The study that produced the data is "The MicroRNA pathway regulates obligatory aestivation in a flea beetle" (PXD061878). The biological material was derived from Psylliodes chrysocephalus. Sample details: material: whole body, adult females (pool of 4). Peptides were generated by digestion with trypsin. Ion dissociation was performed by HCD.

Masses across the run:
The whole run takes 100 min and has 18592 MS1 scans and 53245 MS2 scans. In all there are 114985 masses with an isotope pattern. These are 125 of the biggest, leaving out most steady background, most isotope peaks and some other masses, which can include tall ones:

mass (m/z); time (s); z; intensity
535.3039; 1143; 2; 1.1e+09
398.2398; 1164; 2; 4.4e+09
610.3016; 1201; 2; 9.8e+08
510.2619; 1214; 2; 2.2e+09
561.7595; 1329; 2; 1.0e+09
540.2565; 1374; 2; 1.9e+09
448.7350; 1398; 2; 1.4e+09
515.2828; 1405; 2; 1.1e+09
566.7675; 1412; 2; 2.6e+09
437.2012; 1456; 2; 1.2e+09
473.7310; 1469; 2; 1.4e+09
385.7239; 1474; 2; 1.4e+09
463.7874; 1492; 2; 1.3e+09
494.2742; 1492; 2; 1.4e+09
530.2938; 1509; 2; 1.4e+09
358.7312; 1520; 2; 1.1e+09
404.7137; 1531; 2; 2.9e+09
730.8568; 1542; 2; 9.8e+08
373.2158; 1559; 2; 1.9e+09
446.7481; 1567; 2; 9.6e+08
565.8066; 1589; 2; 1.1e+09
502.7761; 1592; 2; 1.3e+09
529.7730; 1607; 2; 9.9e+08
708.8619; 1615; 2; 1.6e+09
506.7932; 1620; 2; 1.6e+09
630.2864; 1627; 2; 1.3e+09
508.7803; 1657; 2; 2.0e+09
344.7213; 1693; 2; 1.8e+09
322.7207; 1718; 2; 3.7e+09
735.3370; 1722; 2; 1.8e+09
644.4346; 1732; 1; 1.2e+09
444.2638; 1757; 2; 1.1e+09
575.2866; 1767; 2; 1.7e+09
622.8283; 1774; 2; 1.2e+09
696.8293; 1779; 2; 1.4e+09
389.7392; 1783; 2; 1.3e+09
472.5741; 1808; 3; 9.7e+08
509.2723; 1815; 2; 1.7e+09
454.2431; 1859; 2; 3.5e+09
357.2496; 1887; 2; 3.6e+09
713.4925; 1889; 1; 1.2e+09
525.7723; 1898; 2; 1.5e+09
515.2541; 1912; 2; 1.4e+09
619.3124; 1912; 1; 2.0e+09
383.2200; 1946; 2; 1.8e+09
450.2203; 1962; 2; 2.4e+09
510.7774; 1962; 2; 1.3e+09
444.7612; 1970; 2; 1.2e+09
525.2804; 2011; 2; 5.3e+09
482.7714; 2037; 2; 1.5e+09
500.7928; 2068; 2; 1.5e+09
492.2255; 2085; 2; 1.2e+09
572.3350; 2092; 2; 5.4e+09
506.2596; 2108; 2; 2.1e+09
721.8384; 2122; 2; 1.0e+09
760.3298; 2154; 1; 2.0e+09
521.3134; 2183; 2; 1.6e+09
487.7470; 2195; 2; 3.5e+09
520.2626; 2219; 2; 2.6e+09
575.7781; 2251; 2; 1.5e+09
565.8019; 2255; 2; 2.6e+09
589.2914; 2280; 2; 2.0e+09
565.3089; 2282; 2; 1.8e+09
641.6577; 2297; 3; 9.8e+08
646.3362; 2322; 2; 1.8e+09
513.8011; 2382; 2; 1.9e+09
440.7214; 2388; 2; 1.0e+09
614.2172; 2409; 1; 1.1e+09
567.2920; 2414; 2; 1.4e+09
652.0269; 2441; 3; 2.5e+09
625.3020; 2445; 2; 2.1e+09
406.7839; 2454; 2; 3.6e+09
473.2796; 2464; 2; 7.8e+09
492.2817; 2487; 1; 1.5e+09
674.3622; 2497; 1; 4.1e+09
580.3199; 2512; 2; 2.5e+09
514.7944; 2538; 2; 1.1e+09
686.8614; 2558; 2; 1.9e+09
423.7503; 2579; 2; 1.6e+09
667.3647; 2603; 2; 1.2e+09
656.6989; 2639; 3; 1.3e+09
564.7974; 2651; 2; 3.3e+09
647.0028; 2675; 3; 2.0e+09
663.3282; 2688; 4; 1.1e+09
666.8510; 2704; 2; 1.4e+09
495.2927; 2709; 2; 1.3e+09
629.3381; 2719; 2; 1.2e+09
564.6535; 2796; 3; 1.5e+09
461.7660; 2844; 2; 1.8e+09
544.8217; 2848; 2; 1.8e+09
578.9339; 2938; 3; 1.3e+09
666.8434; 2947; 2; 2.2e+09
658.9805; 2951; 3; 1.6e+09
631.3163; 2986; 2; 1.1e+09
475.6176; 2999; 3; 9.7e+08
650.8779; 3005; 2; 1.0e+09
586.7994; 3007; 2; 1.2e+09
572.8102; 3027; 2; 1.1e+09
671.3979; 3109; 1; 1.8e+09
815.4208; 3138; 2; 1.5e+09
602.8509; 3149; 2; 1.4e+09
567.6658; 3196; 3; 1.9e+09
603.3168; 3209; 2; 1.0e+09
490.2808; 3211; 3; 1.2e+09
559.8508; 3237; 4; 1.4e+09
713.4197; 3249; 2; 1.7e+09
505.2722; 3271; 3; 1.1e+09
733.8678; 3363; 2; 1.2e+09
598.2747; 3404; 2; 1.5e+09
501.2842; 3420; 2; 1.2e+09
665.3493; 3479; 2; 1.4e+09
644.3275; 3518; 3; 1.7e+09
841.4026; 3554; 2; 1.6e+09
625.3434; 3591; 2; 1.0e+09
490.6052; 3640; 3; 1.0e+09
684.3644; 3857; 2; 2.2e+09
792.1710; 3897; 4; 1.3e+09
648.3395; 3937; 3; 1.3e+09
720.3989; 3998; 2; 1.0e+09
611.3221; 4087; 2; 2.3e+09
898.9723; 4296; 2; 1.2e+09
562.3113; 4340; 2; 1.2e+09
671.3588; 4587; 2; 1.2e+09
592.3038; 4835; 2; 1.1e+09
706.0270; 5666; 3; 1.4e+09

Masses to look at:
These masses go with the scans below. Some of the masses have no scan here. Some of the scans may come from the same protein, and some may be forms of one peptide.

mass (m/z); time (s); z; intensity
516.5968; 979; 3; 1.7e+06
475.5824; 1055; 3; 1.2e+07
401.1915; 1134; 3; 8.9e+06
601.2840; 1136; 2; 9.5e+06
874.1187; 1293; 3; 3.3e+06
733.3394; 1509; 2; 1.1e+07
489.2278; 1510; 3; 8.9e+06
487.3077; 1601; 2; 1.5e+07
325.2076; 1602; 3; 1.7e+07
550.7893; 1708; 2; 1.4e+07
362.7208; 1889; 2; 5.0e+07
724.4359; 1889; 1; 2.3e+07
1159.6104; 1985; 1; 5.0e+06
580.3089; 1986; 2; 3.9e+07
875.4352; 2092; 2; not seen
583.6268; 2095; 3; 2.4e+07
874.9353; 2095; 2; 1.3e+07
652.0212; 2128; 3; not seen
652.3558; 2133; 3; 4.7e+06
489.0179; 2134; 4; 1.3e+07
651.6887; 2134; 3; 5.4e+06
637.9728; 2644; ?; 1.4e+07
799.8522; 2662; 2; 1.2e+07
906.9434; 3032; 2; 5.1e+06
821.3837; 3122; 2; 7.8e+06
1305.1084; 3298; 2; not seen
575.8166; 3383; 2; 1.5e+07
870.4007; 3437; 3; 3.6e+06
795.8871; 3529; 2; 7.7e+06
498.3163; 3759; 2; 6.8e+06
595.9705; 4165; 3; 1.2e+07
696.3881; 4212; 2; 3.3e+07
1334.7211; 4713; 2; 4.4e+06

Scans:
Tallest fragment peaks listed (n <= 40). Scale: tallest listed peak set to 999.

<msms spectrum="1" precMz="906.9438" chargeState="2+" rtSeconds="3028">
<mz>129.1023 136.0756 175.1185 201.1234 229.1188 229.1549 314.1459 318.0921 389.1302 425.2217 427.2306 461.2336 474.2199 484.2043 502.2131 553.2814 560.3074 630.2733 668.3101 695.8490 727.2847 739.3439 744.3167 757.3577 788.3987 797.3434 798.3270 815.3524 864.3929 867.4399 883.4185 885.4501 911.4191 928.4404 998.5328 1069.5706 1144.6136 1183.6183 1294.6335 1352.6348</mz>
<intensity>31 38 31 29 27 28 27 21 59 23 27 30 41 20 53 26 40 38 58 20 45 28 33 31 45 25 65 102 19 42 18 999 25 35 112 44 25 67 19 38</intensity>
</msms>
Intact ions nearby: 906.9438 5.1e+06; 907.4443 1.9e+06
Interpreted peaks: {"461.2336": "y4", "560.3074": "y5", "788.3987": "y7", "885.4501": "y8", "998.5328": "y9", "1069.5706": "y10", "1183.6183": "y11", "389.1302": "b4", "502.2131": "b5", "630.2733": "b6", "744.3167": "b7", "815.3524": "b8", "928.4404": "b9", "129.1023": "y1-H2O", "201.1234": "y2-NH3", "867.4399": "y8-H2O", "1294.6335": "y12-NH3", "484.2043": "b5-H2O", "727.2847": "b7-NH3", "797.3434": "b8-H2O", "798.3270": "b8-NH3", "911.4191": "b9-NH3", "474.2199": "a5", "229.1188": "DL internal", "314.1459": "QNA internal", "318.0921": "SDD internal", "425.2217": "PPMV internal", "427.2306": "LQNA internal", "553.2814": "PPMVQ internal", "668.3101": "PPMVQD internal"}
Putative peptide: ASDDLQNAIPPMVQDAK (99%)
Source protein: Vinculin (PSYICH_LOCUS3225, A0A9P0G8R2)

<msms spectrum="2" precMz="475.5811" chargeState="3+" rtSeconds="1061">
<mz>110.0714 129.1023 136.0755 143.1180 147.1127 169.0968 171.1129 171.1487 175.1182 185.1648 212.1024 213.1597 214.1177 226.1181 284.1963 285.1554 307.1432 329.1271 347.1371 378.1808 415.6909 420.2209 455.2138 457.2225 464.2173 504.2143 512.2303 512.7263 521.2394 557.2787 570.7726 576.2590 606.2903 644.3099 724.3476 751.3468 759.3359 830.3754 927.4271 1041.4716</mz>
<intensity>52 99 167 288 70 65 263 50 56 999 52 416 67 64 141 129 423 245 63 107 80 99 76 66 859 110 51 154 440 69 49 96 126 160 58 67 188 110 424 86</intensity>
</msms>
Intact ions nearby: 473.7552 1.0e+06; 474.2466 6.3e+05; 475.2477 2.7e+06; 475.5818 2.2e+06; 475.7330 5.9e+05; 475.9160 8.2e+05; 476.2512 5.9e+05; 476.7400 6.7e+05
Interpreted peaks: {"175.1182": "y1", "420.2209": "y4", "557.2787": "y5", "644.3099": "y6", "759.3359": "y7", "830.3754": "y8", "415.6909": "y8++", "927.4271": "y9", "464.2173": "y9++", "1041.4716": "y10", "521.2394": "y10++", "570.7726": "y11++", "606.2903": "y12++", "213.1597": "b2", "284.1963": "b3", "455.2138": "y9-H2O++", "512.2303": "y10-H2O++", "512.7263": "y10-NH3++", "185.1648": "a2", "143.1180": "VA-CO internal", "169.0968": "PA internal", "171.1129": "VA internal", "212.1024": "NP internal", "214.1177": "VN internal", "285.1554": "AVN internal", "110.0714": "immonium H"}
Putative peptide: LVAVNPADSHSASR at M+1 (99%)
Source protein: Vinculin (PSYICH_LOCUS3225, A0A9P0G8R2)

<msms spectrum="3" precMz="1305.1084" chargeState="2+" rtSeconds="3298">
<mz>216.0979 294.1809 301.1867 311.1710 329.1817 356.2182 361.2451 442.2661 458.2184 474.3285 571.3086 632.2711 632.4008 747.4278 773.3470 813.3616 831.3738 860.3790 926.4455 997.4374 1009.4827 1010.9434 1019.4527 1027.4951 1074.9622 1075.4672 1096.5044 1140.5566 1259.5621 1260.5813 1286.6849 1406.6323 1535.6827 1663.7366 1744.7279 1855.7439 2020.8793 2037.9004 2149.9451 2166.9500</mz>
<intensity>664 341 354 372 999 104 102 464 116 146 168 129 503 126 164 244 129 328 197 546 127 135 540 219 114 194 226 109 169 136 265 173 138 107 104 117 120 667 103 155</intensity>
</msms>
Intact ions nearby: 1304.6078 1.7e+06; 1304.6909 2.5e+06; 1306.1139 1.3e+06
Interpreted peaks: {"294.1809": "y2", "773.3470": "y6", "860.3790": "y7", "997.4374": "y8", "1096.5044": "y9", "1259.5621": "y10", "1406.6323": "y11", "1535.6827": "y12", "1663.7366": "y13", "2037.9004": "y16", "1019.4527": "y16++", "2166.9500": "y17", "216.0979": "b2", "329.1817": "b3", "442.2661": "b4", "571.3086": "b5", "2020.8793": "y16-NH3", "1010.9434": "y16-NH3++", "1074.9622": "y17-H2O++", "1075.4672": "y17-NH3++", "311.1710": "b3-H2O", "301.1867": "a3", "356.2182": "LIE internal", "632.2711": "PNYQE internal"}
Putative peptide: NTLIEPNYQEFYVHSSYNDFK at M+1 (99%)
Source protein: NADH dehydrogenase [ubiquinone] 1 alpha subcomplex subunit 13 (PSYICH_LOCUS1500, A0A9P0CHZ6)

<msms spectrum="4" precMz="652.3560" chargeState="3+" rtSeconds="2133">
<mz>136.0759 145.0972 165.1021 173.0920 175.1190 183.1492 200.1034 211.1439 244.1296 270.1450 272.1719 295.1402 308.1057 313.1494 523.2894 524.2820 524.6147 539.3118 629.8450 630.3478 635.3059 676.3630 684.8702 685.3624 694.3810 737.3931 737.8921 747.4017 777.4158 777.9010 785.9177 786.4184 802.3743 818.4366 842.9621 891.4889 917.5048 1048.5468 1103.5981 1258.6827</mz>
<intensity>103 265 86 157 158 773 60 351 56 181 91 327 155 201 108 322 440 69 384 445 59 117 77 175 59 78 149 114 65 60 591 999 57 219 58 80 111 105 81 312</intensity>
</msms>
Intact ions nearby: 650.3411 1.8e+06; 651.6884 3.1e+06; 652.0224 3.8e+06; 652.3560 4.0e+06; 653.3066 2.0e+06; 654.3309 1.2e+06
Interpreted peaks: {"175.1190": "y1", "676.3630": "y5", "747.4017": "y6", "818.4366": "y7", "917.5048": "y8", "1048.5468": "y9", "1258.6827": "y11", "629.8450": "y11++", "737.3931": "y13++", "785.9177": "y14++", "173.0920": "b2", "270.1450": "b3", "685.3624": "y12-NH3++", "145.0972": "a2", "295.1402": "PSQ-H2O internal", "313.1494": "PSQ internal", "523.2894": "PLPSQ internal", "630.3478": "y11++ isotope", "737.8921": "y13++ isotope", "786.4184": "y14++ isotope"}
Putative peptide: TAPLPSQPIMVAAHNLHR at M+2 (99%)
Source protein: Vinculin (PSYICH_LOCUS3225, A0A9P0G8R2)

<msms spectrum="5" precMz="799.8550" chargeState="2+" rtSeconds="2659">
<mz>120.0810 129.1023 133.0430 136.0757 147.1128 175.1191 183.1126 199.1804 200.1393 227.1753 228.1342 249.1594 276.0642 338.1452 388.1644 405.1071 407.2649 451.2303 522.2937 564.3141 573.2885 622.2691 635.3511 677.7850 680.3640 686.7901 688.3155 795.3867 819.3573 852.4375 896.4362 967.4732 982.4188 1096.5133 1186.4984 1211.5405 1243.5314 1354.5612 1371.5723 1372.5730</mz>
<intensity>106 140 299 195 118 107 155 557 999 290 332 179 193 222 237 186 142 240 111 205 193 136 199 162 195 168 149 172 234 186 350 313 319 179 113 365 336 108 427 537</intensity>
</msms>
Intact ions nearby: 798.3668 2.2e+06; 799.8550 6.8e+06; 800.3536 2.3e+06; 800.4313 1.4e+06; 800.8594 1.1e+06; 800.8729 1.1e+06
Interpreted peaks: {"147.1128": "y1", "407.2649": "y3", "522.2937": "y4", "680.3640": "y6", "795.3867": "y7", "896.4362": "y8", "967.4732": "y9", "1096.5133": "y10", "1211.5405": "y11", "1371.5723": "y12", "228.1342": "b2", "388.1644": "b3", "129.1023": "y1-H2O", "200.1393": "a2", "276.0642": "C(cam)D internal", "405.1071": "C(cam)DE internal", "120.0810": "immonium F", "133.0430": "immonium C(cam)"}
Putative peptide: NLC(cam)DEATDSADFIK (99%)
Source protein: Vinculin (PSYICH_LOCUS3225, A0A9P0G8R2)
Probable second peptide in the scan: LLEGGFYMDNHFR [z=2] - y1 175.1191, b2 227.1753, y4 573.2885, y5 688.3155, y6 819.3573, y7 982.4188, y10 1243.5314, y11 1372.5730

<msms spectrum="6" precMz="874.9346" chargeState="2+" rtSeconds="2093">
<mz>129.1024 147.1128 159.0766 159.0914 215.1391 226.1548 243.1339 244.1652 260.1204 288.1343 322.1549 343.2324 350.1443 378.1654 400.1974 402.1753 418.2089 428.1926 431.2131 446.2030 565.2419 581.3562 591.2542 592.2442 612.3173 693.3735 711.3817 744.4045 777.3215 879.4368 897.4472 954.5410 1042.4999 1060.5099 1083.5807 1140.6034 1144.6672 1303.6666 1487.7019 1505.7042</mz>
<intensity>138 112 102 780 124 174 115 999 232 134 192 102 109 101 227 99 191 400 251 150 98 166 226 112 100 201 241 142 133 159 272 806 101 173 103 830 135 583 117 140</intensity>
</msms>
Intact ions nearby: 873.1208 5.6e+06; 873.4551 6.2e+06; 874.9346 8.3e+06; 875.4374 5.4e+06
Interpreted peaks: {"147.1128": "y1", "244.1652": "y2", "343.2324": "y3", "744.4045": "y6", "954.5410": "y8", "1083.5807": "y9", "1140.6034": "y10", "1303.6666": "y11", "159.0766": "b2", "260.1204": "b3", "446.2030": "b4", "1505.7042": "b13", "129.1024": "y1-H2O", "226.1548": "y2-H2O", "428.1926": "b4-H2O", "591.2542": "b5-H2O", "777.3215": "b7-H2O", "1487.7019": "b13-H2O", "418.2089": "a4", "288.1343": "TW internal", "402.1753": "YHT internal", "612.3173": "PIYHT internal", "711.3817": "PIYHTV internal", "159.0914": "immonium W"}
Putative peptide: TGTWYGEPIYHTVPK (99%)
Source protein: NADH dehydrogenase [ubiquinone] 1 alpha subcomplex subunit 13 (PSYICH_LOCUS1500, A0A9P0CHZ6)

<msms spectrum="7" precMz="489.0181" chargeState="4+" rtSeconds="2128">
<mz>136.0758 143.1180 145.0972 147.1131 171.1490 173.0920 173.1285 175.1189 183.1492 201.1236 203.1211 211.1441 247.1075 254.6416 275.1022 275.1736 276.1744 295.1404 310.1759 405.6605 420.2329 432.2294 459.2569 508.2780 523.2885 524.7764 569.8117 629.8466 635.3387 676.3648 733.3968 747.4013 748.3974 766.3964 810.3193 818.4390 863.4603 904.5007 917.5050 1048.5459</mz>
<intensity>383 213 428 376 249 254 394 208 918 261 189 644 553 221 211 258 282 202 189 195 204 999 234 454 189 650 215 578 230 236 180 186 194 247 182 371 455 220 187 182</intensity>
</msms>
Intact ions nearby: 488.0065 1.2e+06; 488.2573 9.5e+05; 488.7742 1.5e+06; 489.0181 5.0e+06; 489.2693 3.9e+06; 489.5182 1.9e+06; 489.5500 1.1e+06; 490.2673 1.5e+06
Interpreted peaks: {"175.1189": "y1", "676.3648": "y5", "747.4013": "y6", "818.4390": "y7", "917.5050": "y8", "459.2569": "y8++", "1048.5459": "y9", "524.7764": "y9++", "629.8466": "y11++", "420.2329": "y11+++", "173.0920": "b2", "145.0972": "a2", "523.2885": "PLPSQ internal"}
Putative peptide: TAPLPSQPIMVAAHNLHR (90%)
Source protein: Vinculin (PSYICH_LOCUS3225, A0A9P0G8R2)

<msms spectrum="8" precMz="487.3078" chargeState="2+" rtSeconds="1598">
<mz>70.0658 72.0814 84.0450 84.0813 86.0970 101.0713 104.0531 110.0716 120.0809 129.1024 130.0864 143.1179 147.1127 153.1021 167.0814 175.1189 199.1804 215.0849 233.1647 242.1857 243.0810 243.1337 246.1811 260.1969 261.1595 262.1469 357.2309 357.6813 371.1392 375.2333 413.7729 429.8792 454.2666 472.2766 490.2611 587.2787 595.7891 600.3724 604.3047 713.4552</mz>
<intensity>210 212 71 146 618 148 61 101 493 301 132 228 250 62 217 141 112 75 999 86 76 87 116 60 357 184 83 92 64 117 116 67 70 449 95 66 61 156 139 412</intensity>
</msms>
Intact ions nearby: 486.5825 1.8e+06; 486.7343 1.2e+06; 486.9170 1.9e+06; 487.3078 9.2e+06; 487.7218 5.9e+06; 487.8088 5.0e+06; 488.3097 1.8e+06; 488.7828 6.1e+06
Interpreted peaks: {"147.1127": "y1", "472.2766": "y4", "600.3724": "y5", "713.4552": "y6", "357.2309": "y6++", "413.7729": "y7++", "261.1595": "b2", "129.1024": "y1-H2O", "130.0864": "y1-NH3", "454.2666": "y4-H2O", "233.1647": "a2", "242.1857": "IK internal", "70.0658": "immonium P", "84.0813": "immonium K-NH3", "86.0970": "immonium L/I", "120.0809": "immonium F"}
Putative peptide: FIIKPIDK (90%)

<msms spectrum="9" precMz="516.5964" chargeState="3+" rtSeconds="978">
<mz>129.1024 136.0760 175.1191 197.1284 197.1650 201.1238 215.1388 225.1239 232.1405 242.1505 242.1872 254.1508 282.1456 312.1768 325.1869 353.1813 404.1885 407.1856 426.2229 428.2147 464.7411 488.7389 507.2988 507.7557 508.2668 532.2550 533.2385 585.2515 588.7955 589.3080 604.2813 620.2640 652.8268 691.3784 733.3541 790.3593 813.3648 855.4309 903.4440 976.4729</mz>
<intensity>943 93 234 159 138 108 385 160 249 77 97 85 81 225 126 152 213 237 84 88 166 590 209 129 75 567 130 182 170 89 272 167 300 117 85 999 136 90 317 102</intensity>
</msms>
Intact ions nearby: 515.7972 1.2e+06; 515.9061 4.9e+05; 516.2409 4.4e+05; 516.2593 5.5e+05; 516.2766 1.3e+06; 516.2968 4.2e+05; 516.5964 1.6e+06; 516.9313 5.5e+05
Interpreted peaks: {"175.1191": "y1", "232.1405": "y2", "426.2229": "y4", "976.4729": "y9", "488.7389": "y9++", "532.2550": "y10++", "588.7955": "y11++", "652.8268": "y13++", "225.1239": "b2-H2O", "282.1456": "b3-H2O", "353.1813": "b4-H2O", "215.1388": "a2", "242.1505": "LGA internal"}
Putative peptide: ELGALSPTSHQHGGR at M+1 (99%)
Source protein: Vinculin (PSYICH_LOCUS3225, A0A9P0G8R2)

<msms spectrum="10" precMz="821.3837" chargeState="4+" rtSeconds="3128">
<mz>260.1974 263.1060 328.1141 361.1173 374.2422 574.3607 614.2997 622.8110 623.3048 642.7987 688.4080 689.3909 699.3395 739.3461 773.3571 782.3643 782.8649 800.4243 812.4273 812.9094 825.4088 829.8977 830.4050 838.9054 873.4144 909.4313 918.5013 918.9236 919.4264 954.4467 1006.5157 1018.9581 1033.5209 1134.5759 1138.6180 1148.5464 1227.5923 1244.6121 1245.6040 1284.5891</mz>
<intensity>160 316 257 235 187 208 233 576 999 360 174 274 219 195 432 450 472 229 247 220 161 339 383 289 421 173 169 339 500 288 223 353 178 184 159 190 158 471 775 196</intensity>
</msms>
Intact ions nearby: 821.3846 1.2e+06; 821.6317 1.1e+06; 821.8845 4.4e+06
Interpreted peaks: none made
Putative peptide: not identified

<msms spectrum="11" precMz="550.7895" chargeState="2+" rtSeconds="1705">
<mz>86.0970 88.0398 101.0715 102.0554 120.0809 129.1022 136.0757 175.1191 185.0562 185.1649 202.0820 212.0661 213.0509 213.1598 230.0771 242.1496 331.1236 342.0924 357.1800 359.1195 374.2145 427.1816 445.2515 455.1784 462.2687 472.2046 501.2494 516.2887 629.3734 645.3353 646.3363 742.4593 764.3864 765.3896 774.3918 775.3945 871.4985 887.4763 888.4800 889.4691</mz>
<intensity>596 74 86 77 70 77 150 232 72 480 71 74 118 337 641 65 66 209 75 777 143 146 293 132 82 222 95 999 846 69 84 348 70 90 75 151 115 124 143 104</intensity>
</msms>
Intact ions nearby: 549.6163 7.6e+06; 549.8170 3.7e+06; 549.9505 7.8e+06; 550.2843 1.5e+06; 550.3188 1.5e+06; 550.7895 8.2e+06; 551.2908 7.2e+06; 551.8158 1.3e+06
Interpreted peaks: {"175.1191": "y1", "374.2145": "y3", "445.2515": "y4", "516.2887": "y5", "629.3734": "y6", "742.4593": "y7", "871.4985": "y8", "230.0771": "b2", "359.1195": "b3", "472.2046": "b4", "212.0661": "b2-H2O", "213.0509": "b2-NH3", "342.0924": "b3-NH3", "455.1784": "b4-NH3", "88.0398": "a1", "202.0820": "a2", "331.1236": "a3", "86.0970": "immonium L/I", "101.0715": "immonium Q", "102.0554": "immonium E"}
Putative peptide: DNELIAAAQR (99%)
Source protein: Vinculin (PSYICH_LOCUS3225, A0A9P0G8R2)

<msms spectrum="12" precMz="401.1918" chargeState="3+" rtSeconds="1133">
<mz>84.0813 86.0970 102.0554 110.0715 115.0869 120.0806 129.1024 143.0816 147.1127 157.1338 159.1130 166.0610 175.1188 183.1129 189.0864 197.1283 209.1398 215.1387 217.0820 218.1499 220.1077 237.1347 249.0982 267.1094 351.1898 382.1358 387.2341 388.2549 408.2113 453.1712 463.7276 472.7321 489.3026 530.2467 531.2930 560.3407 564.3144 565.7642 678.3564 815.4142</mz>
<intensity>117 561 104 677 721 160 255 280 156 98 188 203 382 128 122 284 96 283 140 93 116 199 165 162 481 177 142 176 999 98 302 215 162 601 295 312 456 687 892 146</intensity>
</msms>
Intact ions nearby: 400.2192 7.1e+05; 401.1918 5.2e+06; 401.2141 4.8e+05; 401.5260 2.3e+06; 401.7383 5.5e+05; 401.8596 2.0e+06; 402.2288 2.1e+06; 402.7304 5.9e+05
Interpreted peaks: {"175.1188": "y1", "531.2930": "y4", "678.3564": "y5", "815.4142": "y6", "408.2113": "y6++", "472.7321": "y7++", "530.2467": "y8++", "565.7642": "y9++", "143.0816": "b2", "463.7276": "y7-H2O++", "115.0869": "a2", "249.0982": "EH-H2O internal", "267.1094": "EH internal", "382.1358": "DEH internal", "453.1712": "ADEH internal", "86.0970": "immonium L/I", "102.0554": "immonium E", "110.0715": "immonium H", "120.0806": "immonium F"}
Putative peptide: AADEHFENLR (99%)
Source protein: Vinculin (PSYICH_LOCUS3225, A0A9P0G8R2)

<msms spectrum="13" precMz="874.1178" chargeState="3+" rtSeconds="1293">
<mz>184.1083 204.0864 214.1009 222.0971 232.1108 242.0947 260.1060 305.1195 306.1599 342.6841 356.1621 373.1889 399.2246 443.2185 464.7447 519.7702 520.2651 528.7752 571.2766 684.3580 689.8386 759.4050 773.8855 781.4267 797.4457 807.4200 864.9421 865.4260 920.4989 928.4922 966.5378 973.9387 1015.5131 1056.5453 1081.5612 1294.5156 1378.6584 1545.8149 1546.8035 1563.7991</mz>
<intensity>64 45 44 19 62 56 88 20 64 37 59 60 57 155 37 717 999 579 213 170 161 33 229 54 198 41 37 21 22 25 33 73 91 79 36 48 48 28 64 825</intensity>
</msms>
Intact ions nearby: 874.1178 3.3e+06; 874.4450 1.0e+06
Interpreted peaks: none made
Putative peptide: not identified

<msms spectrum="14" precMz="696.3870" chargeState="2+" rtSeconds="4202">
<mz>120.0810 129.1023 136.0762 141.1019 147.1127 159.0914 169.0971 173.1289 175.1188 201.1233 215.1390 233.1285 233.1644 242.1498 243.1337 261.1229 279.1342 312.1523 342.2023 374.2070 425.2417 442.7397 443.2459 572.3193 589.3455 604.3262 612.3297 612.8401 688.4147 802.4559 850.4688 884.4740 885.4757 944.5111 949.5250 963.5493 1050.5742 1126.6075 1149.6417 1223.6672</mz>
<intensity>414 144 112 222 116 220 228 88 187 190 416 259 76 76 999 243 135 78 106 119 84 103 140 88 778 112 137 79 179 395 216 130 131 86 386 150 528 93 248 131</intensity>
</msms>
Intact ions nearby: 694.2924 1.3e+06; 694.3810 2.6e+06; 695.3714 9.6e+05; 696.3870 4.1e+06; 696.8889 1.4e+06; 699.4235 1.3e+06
Interpreted peaks: {"175.1188": "y1", "589.3455": "y5", "688.4147": "y6", "802.4559": "y7", "949.5250": "y8", "1050.5742": "y9", "1149.6417": "y10", "243.1337": "b2", "342.2023": "b3", "443.2459": "b4", "572.3193": "y5-NH3", "425.2417": "b4-H2O", "215.1390": "a2", "173.1289": "VT-CO internal", "201.1233": "VT internal", "120.0810": "immonium F"}
Putative peptide: LEVTFNVPFAVR (99%)
Source protein: Apolipoprotein D (PSYICH_LOCUS11303, A0A9P0CYY9)

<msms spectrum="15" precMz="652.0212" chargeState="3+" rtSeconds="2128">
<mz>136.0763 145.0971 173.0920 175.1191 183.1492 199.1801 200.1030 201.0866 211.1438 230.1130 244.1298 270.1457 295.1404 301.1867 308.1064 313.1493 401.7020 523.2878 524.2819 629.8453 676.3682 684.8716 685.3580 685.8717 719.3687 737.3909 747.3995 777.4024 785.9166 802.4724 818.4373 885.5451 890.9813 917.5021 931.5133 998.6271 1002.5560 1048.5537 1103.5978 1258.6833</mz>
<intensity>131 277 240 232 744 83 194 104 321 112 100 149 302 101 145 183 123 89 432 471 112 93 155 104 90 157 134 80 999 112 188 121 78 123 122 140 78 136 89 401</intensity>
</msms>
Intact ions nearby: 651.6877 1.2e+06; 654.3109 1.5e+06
Interpreted peaks: {"175.1191": "y1", "676.3682": "y5", "747.3995": "y6", "818.4373": "y7", "917.5021": "y8", "1048.5537": "y9", "1258.6833": "y11", "629.8453": "y11++", "737.3909": "y13++", "785.9166": "y14++", "890.9813": "y16++", "173.0920": "b2", "270.1457": "b3", "685.3580": "y12-NH3++", "777.4024": "y14-NH3++", "145.0971": "a2", "183.1492": "PL-CO internal", "211.1438": "PL internal", "295.1404": "PSQ-H2O internal", "313.1493": "PSQ internal", "523.2878": "PLPSQ internal"}
Putative peptide: TAPLPSQPIMVAAHNLHR at M+1 (99%)
Source protein: Vinculin (PSYICH_LOCUS3225, A0A9P0G8R2)

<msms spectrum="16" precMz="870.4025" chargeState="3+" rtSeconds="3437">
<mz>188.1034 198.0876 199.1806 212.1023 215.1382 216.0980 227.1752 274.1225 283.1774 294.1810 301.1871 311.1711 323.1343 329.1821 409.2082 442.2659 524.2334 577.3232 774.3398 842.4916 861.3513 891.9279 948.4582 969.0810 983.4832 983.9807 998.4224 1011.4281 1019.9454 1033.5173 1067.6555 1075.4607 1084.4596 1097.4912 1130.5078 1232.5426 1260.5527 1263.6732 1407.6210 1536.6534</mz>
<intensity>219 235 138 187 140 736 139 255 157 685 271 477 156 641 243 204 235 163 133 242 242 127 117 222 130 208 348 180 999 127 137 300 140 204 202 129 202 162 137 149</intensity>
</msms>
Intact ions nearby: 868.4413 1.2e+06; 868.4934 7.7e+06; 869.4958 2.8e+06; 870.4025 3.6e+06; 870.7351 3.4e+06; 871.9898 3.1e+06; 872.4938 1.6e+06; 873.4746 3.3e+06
Interpreted peaks: {"294.1810": "y2", "409.2082": "y3", "524.2334": "y4", "998.4224": "y8", "1097.4912": "y9", "1260.5527": "y10", "1407.6210": "y11", "1536.6534": "y12", "1019.9454": "y16++", "1084.4596": "y17++", "216.0980": "b2", "329.1821": "b3", "442.2659": "b4", "1011.4281": "y16-NH3++", "1075.4607": "y17-H2O++", "198.0876": "b2-H2O", "311.1711": "b3-H2O", "188.1034": "a2", "301.1871": "a3", "199.1806": "LI-CO internal", "212.1023": "PN internal", "215.1382": "TL internal", "227.1752": "LI internal"}
Putative peptide: NTLIEPNYQEFYVHSSYN(deam)DFK (99%)
Source protein: NADH dehydrogenase [ubiquinone] 1 alpha subcomplex subunit 13 (PSYICH_LOCUS1500, A0A9P0CHZ6)

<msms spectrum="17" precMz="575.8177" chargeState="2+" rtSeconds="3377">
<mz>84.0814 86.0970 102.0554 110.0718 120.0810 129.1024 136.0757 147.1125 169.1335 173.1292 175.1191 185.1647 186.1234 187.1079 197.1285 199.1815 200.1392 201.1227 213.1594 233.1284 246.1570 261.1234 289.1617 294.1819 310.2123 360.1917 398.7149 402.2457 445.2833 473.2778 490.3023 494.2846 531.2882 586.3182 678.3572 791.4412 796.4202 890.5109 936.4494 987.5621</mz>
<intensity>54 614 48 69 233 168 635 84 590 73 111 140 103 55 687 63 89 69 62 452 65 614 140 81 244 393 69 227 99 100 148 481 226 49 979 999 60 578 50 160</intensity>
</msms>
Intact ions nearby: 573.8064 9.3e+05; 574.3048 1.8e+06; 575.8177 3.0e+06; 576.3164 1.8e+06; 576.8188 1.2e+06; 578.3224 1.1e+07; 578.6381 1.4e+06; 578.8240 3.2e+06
Interpreted peaks: {"175.1191": "y1", "289.1617": "y3", "402.2457": "y4", "531.2882": "y5", "678.3572": "y6", "791.4412": "y7", "890.5109": "y8", "987.5621": "y9", "494.2846": "y9++", "261.1234": "b2", "360.1917": "b3", "473.2778": "b4", "233.1284": "a2", "445.2833": "a4", "169.1335": "PV-CO internal", "185.1647": "VI-CO internal", "197.1285": "PV internal", "213.1594": "VI internal", "310.2123": "PVI internal", "86.0970": "immonium L/I", "102.0554": "immonium E", "120.0810": "immonium F", "136.0757": "immonium Y"}
Putative peptide: YPVIFEIGGR (99%)
Source protein: Apolipoprotein D (PSYICH_LOCUS11303, A0A9P0CYY9)

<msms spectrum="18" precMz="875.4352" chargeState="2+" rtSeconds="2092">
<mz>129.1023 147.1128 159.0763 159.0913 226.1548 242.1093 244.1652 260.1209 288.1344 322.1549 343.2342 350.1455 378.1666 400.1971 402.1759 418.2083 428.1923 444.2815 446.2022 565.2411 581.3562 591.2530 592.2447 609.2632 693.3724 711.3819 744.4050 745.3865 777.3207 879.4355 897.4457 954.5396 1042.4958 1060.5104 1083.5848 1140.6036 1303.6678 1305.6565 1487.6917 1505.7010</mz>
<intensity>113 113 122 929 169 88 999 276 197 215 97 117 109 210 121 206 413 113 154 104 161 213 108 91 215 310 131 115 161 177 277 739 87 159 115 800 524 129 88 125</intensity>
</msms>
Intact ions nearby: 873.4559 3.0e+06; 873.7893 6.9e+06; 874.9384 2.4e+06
Interpreted peaks: {"147.1128": "y1", "244.1652": "y2", "343.2342": "y3", "444.2815": "y4", "744.4050": "y6", "954.5396": "y8", "1083.5848": "y9", "1140.6036": "y10", "1303.6678": "y11", "159.0763": "b2", "260.1209": "b3", "446.2022": "b4", "609.2632": "b5", "1505.7010": "b13", "129.1023": "y1-H2O", "226.1548": "y2-H2O", "428.1923": "b4-H2O", "591.2530": "b5-H2O", "777.3207": "b7-H2O", "1487.6917": "b13-H2O", "418.2083": "a4", "288.1344": "TW internal", "402.1759": "YHT internal", "711.3819": "PIYHTV internal", "159.0913": "immonium W"}
Putative peptide: TGTWYGEPIYHTVPK at M+1 (99%)
Source protein: NADH dehydrogenase [ubiquinone] 1 alpha subcomplex subunit 13 (PSYICH_LOCUS1500, A0A9P0CHZ6)

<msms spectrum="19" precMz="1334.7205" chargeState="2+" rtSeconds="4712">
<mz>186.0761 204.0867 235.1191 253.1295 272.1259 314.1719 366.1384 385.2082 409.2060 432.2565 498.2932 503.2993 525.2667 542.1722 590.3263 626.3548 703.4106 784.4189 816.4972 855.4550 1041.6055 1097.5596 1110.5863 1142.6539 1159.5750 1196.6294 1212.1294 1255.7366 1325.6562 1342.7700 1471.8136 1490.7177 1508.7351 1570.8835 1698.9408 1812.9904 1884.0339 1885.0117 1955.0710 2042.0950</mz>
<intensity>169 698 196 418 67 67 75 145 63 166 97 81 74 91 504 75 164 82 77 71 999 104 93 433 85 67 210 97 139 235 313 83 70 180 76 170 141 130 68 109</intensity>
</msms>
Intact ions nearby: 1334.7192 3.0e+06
Interpreted peaks: {"432.2565": "y4", "503.2993": "y5", "590.3263": "y6", "703.4106": "y7", "816.4972": "y8", "1041.6055": "y10", "1142.6539": "y11", "1255.7366": "y12", "1342.7700": "y13", "1471.8136": "y14", "1570.8835": "y15", "1698.9408": "y16", "1812.9904": "y17", "1884.0339": "y18", "1955.0710": "y19", "2042.0950": "y20", "314.1719": "b3", "385.2082": "b4", "498.2932": "b5", "626.3548": "b6", "784.4189": "b8", "855.4550": "b9", "1097.5596": "b11", "1196.6294": "b12", "272.1259": "AEA internal"}
Putative peptide: LAEALQSAANQVESLTPQLISAGSIR at M+1 (99%)
Source protein: Vinculin (PSYICH_LOCUS3225, A0A9P0G8R2)

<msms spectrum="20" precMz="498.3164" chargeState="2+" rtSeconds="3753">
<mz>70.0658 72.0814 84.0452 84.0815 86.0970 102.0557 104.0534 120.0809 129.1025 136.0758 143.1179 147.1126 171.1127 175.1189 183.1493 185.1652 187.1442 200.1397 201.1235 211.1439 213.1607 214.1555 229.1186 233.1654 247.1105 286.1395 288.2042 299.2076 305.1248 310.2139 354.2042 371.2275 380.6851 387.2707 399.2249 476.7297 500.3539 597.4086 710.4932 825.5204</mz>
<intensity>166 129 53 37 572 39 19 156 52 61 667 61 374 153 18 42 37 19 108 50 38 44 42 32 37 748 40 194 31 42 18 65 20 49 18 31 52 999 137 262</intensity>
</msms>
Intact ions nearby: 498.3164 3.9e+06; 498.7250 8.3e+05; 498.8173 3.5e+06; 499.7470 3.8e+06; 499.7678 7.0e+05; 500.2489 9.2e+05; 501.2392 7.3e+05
Interpreted peaks: {"175.1189": "y1", "288.2042": "y2", "387.2707": "y3", "500.3539": "y4", "597.4086": "y5", "299.2076": "y5++", "710.4932": "y6", "825.5204": "y7", "171.1127": "b2", "286.1395": "b3", "399.2249": "b4", "143.1179": "a2", "371.2275": "a4", "183.1493": "LP-CO internal", "185.1652": "LV-CO internal", "201.1235": "LD-CO internal", "211.1439": "LP internal", "213.1607": "LV internal", "229.1186": "LD internal", "310.2139": "PLV internal", "70.0658": "immonium P", "72.0814": "immonium V", "86.0970": "immonium L/I"}
Putative peptide: GLDLPLVIR (99%)
Source protein: Beta-glucuronidase (PSYICH_LOCUS10093, A0A9P0CZL7)

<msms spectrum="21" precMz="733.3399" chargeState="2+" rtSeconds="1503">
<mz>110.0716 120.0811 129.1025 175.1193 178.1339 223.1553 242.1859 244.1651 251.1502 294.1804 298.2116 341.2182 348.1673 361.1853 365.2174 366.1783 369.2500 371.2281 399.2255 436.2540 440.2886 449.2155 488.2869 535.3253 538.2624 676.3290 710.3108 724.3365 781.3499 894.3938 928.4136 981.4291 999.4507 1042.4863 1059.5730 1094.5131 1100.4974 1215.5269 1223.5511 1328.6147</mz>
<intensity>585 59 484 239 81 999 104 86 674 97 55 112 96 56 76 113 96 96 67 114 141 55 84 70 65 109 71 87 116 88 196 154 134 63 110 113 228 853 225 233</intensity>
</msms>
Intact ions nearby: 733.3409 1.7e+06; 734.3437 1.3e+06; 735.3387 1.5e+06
Interpreted peaks: {"175.1193": "y1", "710.3108": "y5", "781.3499": "y6", "928.4136": "y7", "999.4507": "y8", "1100.4974": "y9", "1215.5269": "y10", "1328.6147": "y11", "251.1502": "b2", "366.1783": "b3", "538.2624": "b5", "348.1673": "b3-H2O", "449.2155": "b4-H2O", "223.1553": "a2", "724.3365": "precursor-H2O++", "110.0716": "immonium H", "120.0811": "immonium F"}
Putative peptide: HIDTAFAYENER (99%)
Source protein: NADP-dependent oxidoreductase domain-containing protein (PSYICH_LOCUS2771, A0A9P0G7Y2)
Probable second peptide in the scan: IKELSFQAEEDR [z=2] - b2 242.1859, b3 371.2281, y7 894.3938, y8 981.4291, y9 1094.5131, y10 1223.5511

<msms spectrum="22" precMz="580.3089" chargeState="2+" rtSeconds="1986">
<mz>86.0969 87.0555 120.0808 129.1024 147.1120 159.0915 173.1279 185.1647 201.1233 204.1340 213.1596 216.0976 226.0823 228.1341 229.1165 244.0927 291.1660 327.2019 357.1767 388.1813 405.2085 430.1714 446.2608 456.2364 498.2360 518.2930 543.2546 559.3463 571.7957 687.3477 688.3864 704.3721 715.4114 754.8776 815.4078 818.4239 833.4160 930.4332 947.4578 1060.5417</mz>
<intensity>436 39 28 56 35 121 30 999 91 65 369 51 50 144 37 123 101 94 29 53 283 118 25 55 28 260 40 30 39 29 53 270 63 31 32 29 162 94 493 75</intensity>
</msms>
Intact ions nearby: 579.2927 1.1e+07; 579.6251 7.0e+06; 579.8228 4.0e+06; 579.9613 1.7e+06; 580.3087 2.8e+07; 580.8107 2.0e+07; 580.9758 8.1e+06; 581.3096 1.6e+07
Interpreted peaks: {"147.1120": "y1", "204.1340": "y2", "291.1660": "y3", "405.2085": "y4", "518.2930": "y5", "704.3721": "y6", "833.4160": "y7", "947.4578": "y8", "1060.5417": "y9", "213.1596": "b2", "327.2019": "b3", "129.1024": "y1-H2O", "388.1813": "y4-NH3", "687.3477": "y6-NH3", "815.4078": "y7-H2O", "930.4332": "y8-NH3", "185.1647": "a2", "571.7957": "precursor-NH3++", "216.0976": "NE-CO internal", "226.0823": "NE-H2O internal", "228.1341": "LN internal", "244.0927": "NE internal", "357.1767": "LNE internal", "430.1714": "NEW internal", "543.2546": "LNEW internal", "86.0969": "immonium L/I", "87.0555": "immonium N", "159.0915": "immonium W"}
Putative peptide: VLNEWINSGK (99%)
Source protein: NADP-dependent oxidoreductase domain-containing protein (PSYICH_LOCUS2771, A0A9P0G7Y2)

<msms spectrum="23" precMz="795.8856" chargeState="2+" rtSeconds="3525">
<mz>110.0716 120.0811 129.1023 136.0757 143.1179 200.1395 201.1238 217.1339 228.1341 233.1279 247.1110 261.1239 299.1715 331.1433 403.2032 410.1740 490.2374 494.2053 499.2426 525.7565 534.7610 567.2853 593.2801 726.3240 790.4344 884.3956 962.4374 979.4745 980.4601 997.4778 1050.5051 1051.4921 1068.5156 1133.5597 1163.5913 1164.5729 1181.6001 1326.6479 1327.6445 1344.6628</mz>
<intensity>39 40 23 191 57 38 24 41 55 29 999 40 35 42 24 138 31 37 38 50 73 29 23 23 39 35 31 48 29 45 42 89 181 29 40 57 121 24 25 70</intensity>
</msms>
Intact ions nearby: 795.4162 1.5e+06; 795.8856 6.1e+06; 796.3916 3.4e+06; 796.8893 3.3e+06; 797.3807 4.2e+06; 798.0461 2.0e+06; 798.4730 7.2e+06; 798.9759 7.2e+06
Interpreted peaks: {"247.1110": "y2", "410.1740": "y3", "726.3240": "b6", "884.3956": "b8", "997.4778": "b9", "499.2426": "b9++", "1068.5156": "b10", "534.7610": "b10++", "1181.6001": "b11", "1344.6628": "b12", "979.4745": "b9-H2O", "980.4601": "b9-NH3", "490.2374": "b9-H2O++", "1050.5051": "b10-H2O", "1051.4921": "b10-NH3", "525.7565": "b10-H2O++", "1163.5913": "b11-H2O", "1164.5729": "b11-NH3", "1326.6479": "b12-H2O", "1327.6445": "b12-NH3", "201.1238": "SL internal", "233.1279": "YP-CO internal", "261.1239": "YP internal", "110.0716": "immonium H", "136.0757": "immonium Y"}
Putative peptide: QLEMHSASLAIYPM (90%)
Source protein: NADH dehydrogenase [ubiquinone] 1 alpha subcomplex subunit 13 (PSYICH_LOCUS1500, A0A9P0CHZ6)

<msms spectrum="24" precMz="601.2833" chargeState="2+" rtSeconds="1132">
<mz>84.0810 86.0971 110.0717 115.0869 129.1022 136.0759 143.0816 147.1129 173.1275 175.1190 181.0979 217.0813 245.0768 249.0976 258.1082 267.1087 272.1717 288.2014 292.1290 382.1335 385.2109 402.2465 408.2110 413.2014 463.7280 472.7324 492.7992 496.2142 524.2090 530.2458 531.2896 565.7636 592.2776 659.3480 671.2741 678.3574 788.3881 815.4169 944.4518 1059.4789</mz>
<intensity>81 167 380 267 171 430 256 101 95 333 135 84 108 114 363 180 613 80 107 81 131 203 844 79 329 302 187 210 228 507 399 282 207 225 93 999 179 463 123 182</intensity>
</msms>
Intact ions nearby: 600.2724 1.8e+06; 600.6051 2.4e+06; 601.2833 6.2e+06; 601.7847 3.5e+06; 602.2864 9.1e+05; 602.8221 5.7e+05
The same neutral mass as scan 12, at another charge and at about the same time. Recurring here: scan 12's y1, y4, y5, y6, y6++, y7++, y8++ and y9++.
Interpreted peaks: {"175.1190": "y1", "288.2014": "y2", "402.2465": "y3", "531.2896": "y4", "678.3574": "y5", "815.4169": "y6", "408.2110": "y6++", "944.4518": "y7", "472.7324": "y7++", "1059.4789": "y8", "530.2458": "y8++", "565.7636": "y9++", "143.0816": "b2", "258.1082": "b3", "524.2090": "b5", "671.2741": "b6", "463.7280": "y7-H2O++", "115.0869": "a2", "496.2142": "a5", "592.2776": "precursor-H2O++", "217.0813": "DE-CO internal", "245.0768": "DE internal", "249.0976": "EH-H2O internal", "267.1087": "EH internal", "382.1335": "DEH internal", "86.0971": "immonium L/I", "110.0717": "immonium H"}
Putative peptide: AADEHFENLR (99%)
Source protein: Vinculin (PSYICH_LOCUS3225, A0A9P0G8R2)

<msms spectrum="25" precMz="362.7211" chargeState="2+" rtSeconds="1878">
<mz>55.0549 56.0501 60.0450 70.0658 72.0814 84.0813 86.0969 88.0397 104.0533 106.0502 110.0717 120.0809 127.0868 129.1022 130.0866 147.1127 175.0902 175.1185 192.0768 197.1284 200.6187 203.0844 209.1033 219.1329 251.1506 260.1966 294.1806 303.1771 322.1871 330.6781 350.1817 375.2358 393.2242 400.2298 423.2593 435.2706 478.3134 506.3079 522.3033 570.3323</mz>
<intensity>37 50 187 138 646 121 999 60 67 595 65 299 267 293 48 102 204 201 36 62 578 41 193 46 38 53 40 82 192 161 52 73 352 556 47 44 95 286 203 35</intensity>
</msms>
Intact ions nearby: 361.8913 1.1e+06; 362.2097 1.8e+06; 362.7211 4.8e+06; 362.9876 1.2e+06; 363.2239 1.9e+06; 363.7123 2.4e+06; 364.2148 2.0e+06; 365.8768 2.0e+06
Interpreted peaks: {"106.0502": "y1", "219.1329": "y2", "209.1033": "b2", "322.1871": "b3", "393.2242": "b4", "506.3079": "b5", "88.0397": "y1-H2O", "478.3134": "a5", "435.2706": "HLAL internal", "60.0450": "immonium S", "86.0969": "immonium L/I", "110.0717": "immonium H"}
Putative peptide: AHLALLS (95%)
Source protein: NADH dehydrogenase [ubiquinone] 1 alpha subcomplex subunit 13 (PSYICH_LOCUS1500, A0A9P0CHZ6)

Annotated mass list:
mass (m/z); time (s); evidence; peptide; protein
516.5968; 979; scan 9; ELGALSPTSHQHGGR at M+1; Vinculin (A0A9P0G8R2)
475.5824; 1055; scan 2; LVAVNPADSHSASR at M+1; Vinculin (A0A9P0G8R2)
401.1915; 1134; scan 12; AADEHFENLR; Vinculin (A0A9P0G8R2)
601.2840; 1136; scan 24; AADEHFENLR; Vinculin (A0A9P0G8R2)
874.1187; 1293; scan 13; not assigned; -
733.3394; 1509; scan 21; HIDTAFAYENER; NADP-dependent oxidoreductase domain-containing protein (A0A9P0G7Y2)
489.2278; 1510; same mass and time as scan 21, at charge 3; HIDTAFAYENER; NADP-dependent oxidoreductase domain-containing protein (A0A9P0G7Y2)
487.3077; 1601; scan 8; FIIKPIDK; -
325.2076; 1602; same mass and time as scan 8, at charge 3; FIIKPIDK; -
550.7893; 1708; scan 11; DNELIAAAQR; Vinculin (A0A9P0G8R2)
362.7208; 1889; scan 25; AHLALLS; NADH dehydrogenase [ubiquinone] 1 alpha subcomplex subunit 13 (A0A9P0CHZ6)
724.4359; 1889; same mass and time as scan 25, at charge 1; AHLALLS; NADH dehydrogenase [ubiquinone] 1 alpha subcomplex subunit 13 (A0A9P0CHZ6)
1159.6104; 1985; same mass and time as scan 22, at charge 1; VLNEWINSGK; NADP-dependent oxidoreductase domain-containing protein (A0A9P0G7Y2)
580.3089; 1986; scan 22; VLNEWINSGK; NADP-dependent oxidoreductase domain-containing protein (A0A9P0G7Y2)
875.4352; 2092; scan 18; TGTWYGEPIYHTVPK at M+1; NADH dehydrogenase [ubiquinone] 1 alpha subcomplex subunit 13 (A0A9P0CHZ6)
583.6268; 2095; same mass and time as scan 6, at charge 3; TGTWYGEPIYHTVPK; NADH dehydrogenase [ubiquinone] 1 alpha subcomplex subunit 13 (A0A9P0CHZ6)
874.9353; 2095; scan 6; TGTWYGEPIYHTVPK; NADH dehydrogenase [ubiquinone] 1 alpha subcomplex subunit 13 (A0A9P0CHZ6)
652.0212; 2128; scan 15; TAPLPSQPIMVAAHNLHR at M+1; Vinculin (A0A9P0G8R2)
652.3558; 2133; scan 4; TAPLPSQPIMVAAHNLHR at M+2; Vinculin (A0A9P0G8R2)
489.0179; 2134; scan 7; TAPLPSQPIMVAAHNLHR; Vinculin (A0A9P0G8R2)
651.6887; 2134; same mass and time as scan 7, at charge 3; TAPLPSQPIMVAAHNLHR; Vinculin (A0A9P0G8R2)
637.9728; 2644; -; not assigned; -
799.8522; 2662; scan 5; NLC(cam)DEATDSADFIK; Vinculin (A0A9P0G8R2)
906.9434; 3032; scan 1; ASDDLQNAIPPMVQDAK; Vinculin (A0A9P0G8R2)
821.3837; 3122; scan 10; not assigned; -
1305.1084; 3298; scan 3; NTLIEPNYQEFYVHSSYNDFK at M+1; NADH dehydrogenase [ubiquinone] 1 alpha subcomplex subunit 13 (A0A9P0CHZ6)
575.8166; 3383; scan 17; YPVIFEIGGR; Apolipoprotein D (A0A9P0CYY9)
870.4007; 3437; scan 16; NTLIEPNYQEFYVHSSYN(deam)DFK; NADH dehydrogenase [ubiquinone] 1 alpha subcomplex subunit 13 (A0A9P0CHZ6)
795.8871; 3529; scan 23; QLEMHSASLAIYPM; NADH dehydrogenase [ubiquinone] 1 alpha subcomplex subunit 13 (A0A9P0CHZ6)
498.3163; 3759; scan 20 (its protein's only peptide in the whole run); GLDLPLVIR; Beta-glucuronidase (A0A9P0CZL7) (rests on one peptide)
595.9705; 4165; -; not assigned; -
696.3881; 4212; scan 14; LEVTFNVPFAVR; Apolipoprotein D (A0A9P0CYY9)
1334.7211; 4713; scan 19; LAEALQSAANQVESLTPQLISAGSIR at M+1; Vinculin (A0A9P0G8R2)

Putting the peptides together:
- Scans 1, 2, 4, 5, 7, 9, 11, 12, 15, 19 and 24: 8 peptides of Vinculin (PSYICH_LOCUS3225, A0A9P0G8R2). These scans cover residues 550-575, 583-592, 604-617, 679-709, 770-784, 844-861 and 870-879 of its 1021 residues.
- Scans 3, 6, 16, 18, 23 and 25: 4 peptides of NADH dehydrogenase [ubiquinone] 1 alpha subcomplex subunit 13 (PSYICH_LOCUS1500, A0A9P0CHZ6). These scans cover residues 62-75, 107-142 and 145-151 of its 151 residues.
- Scans 14 and 17: 2 peptides of Apolipoprotein D (PSYICH_LOCUS11303, A0A9P0CYY9). These scans cover residues 49-58 and 102-113 of its 183 residues.
- Scans 21 and 22: 2 peptides of NADP-dependent oxidoreductase domain-containing protein (PSYICH_LOCUS2771, A0A9P0G7Y2). These scans cover residues 42-53 and 58-67 of its 211 residues.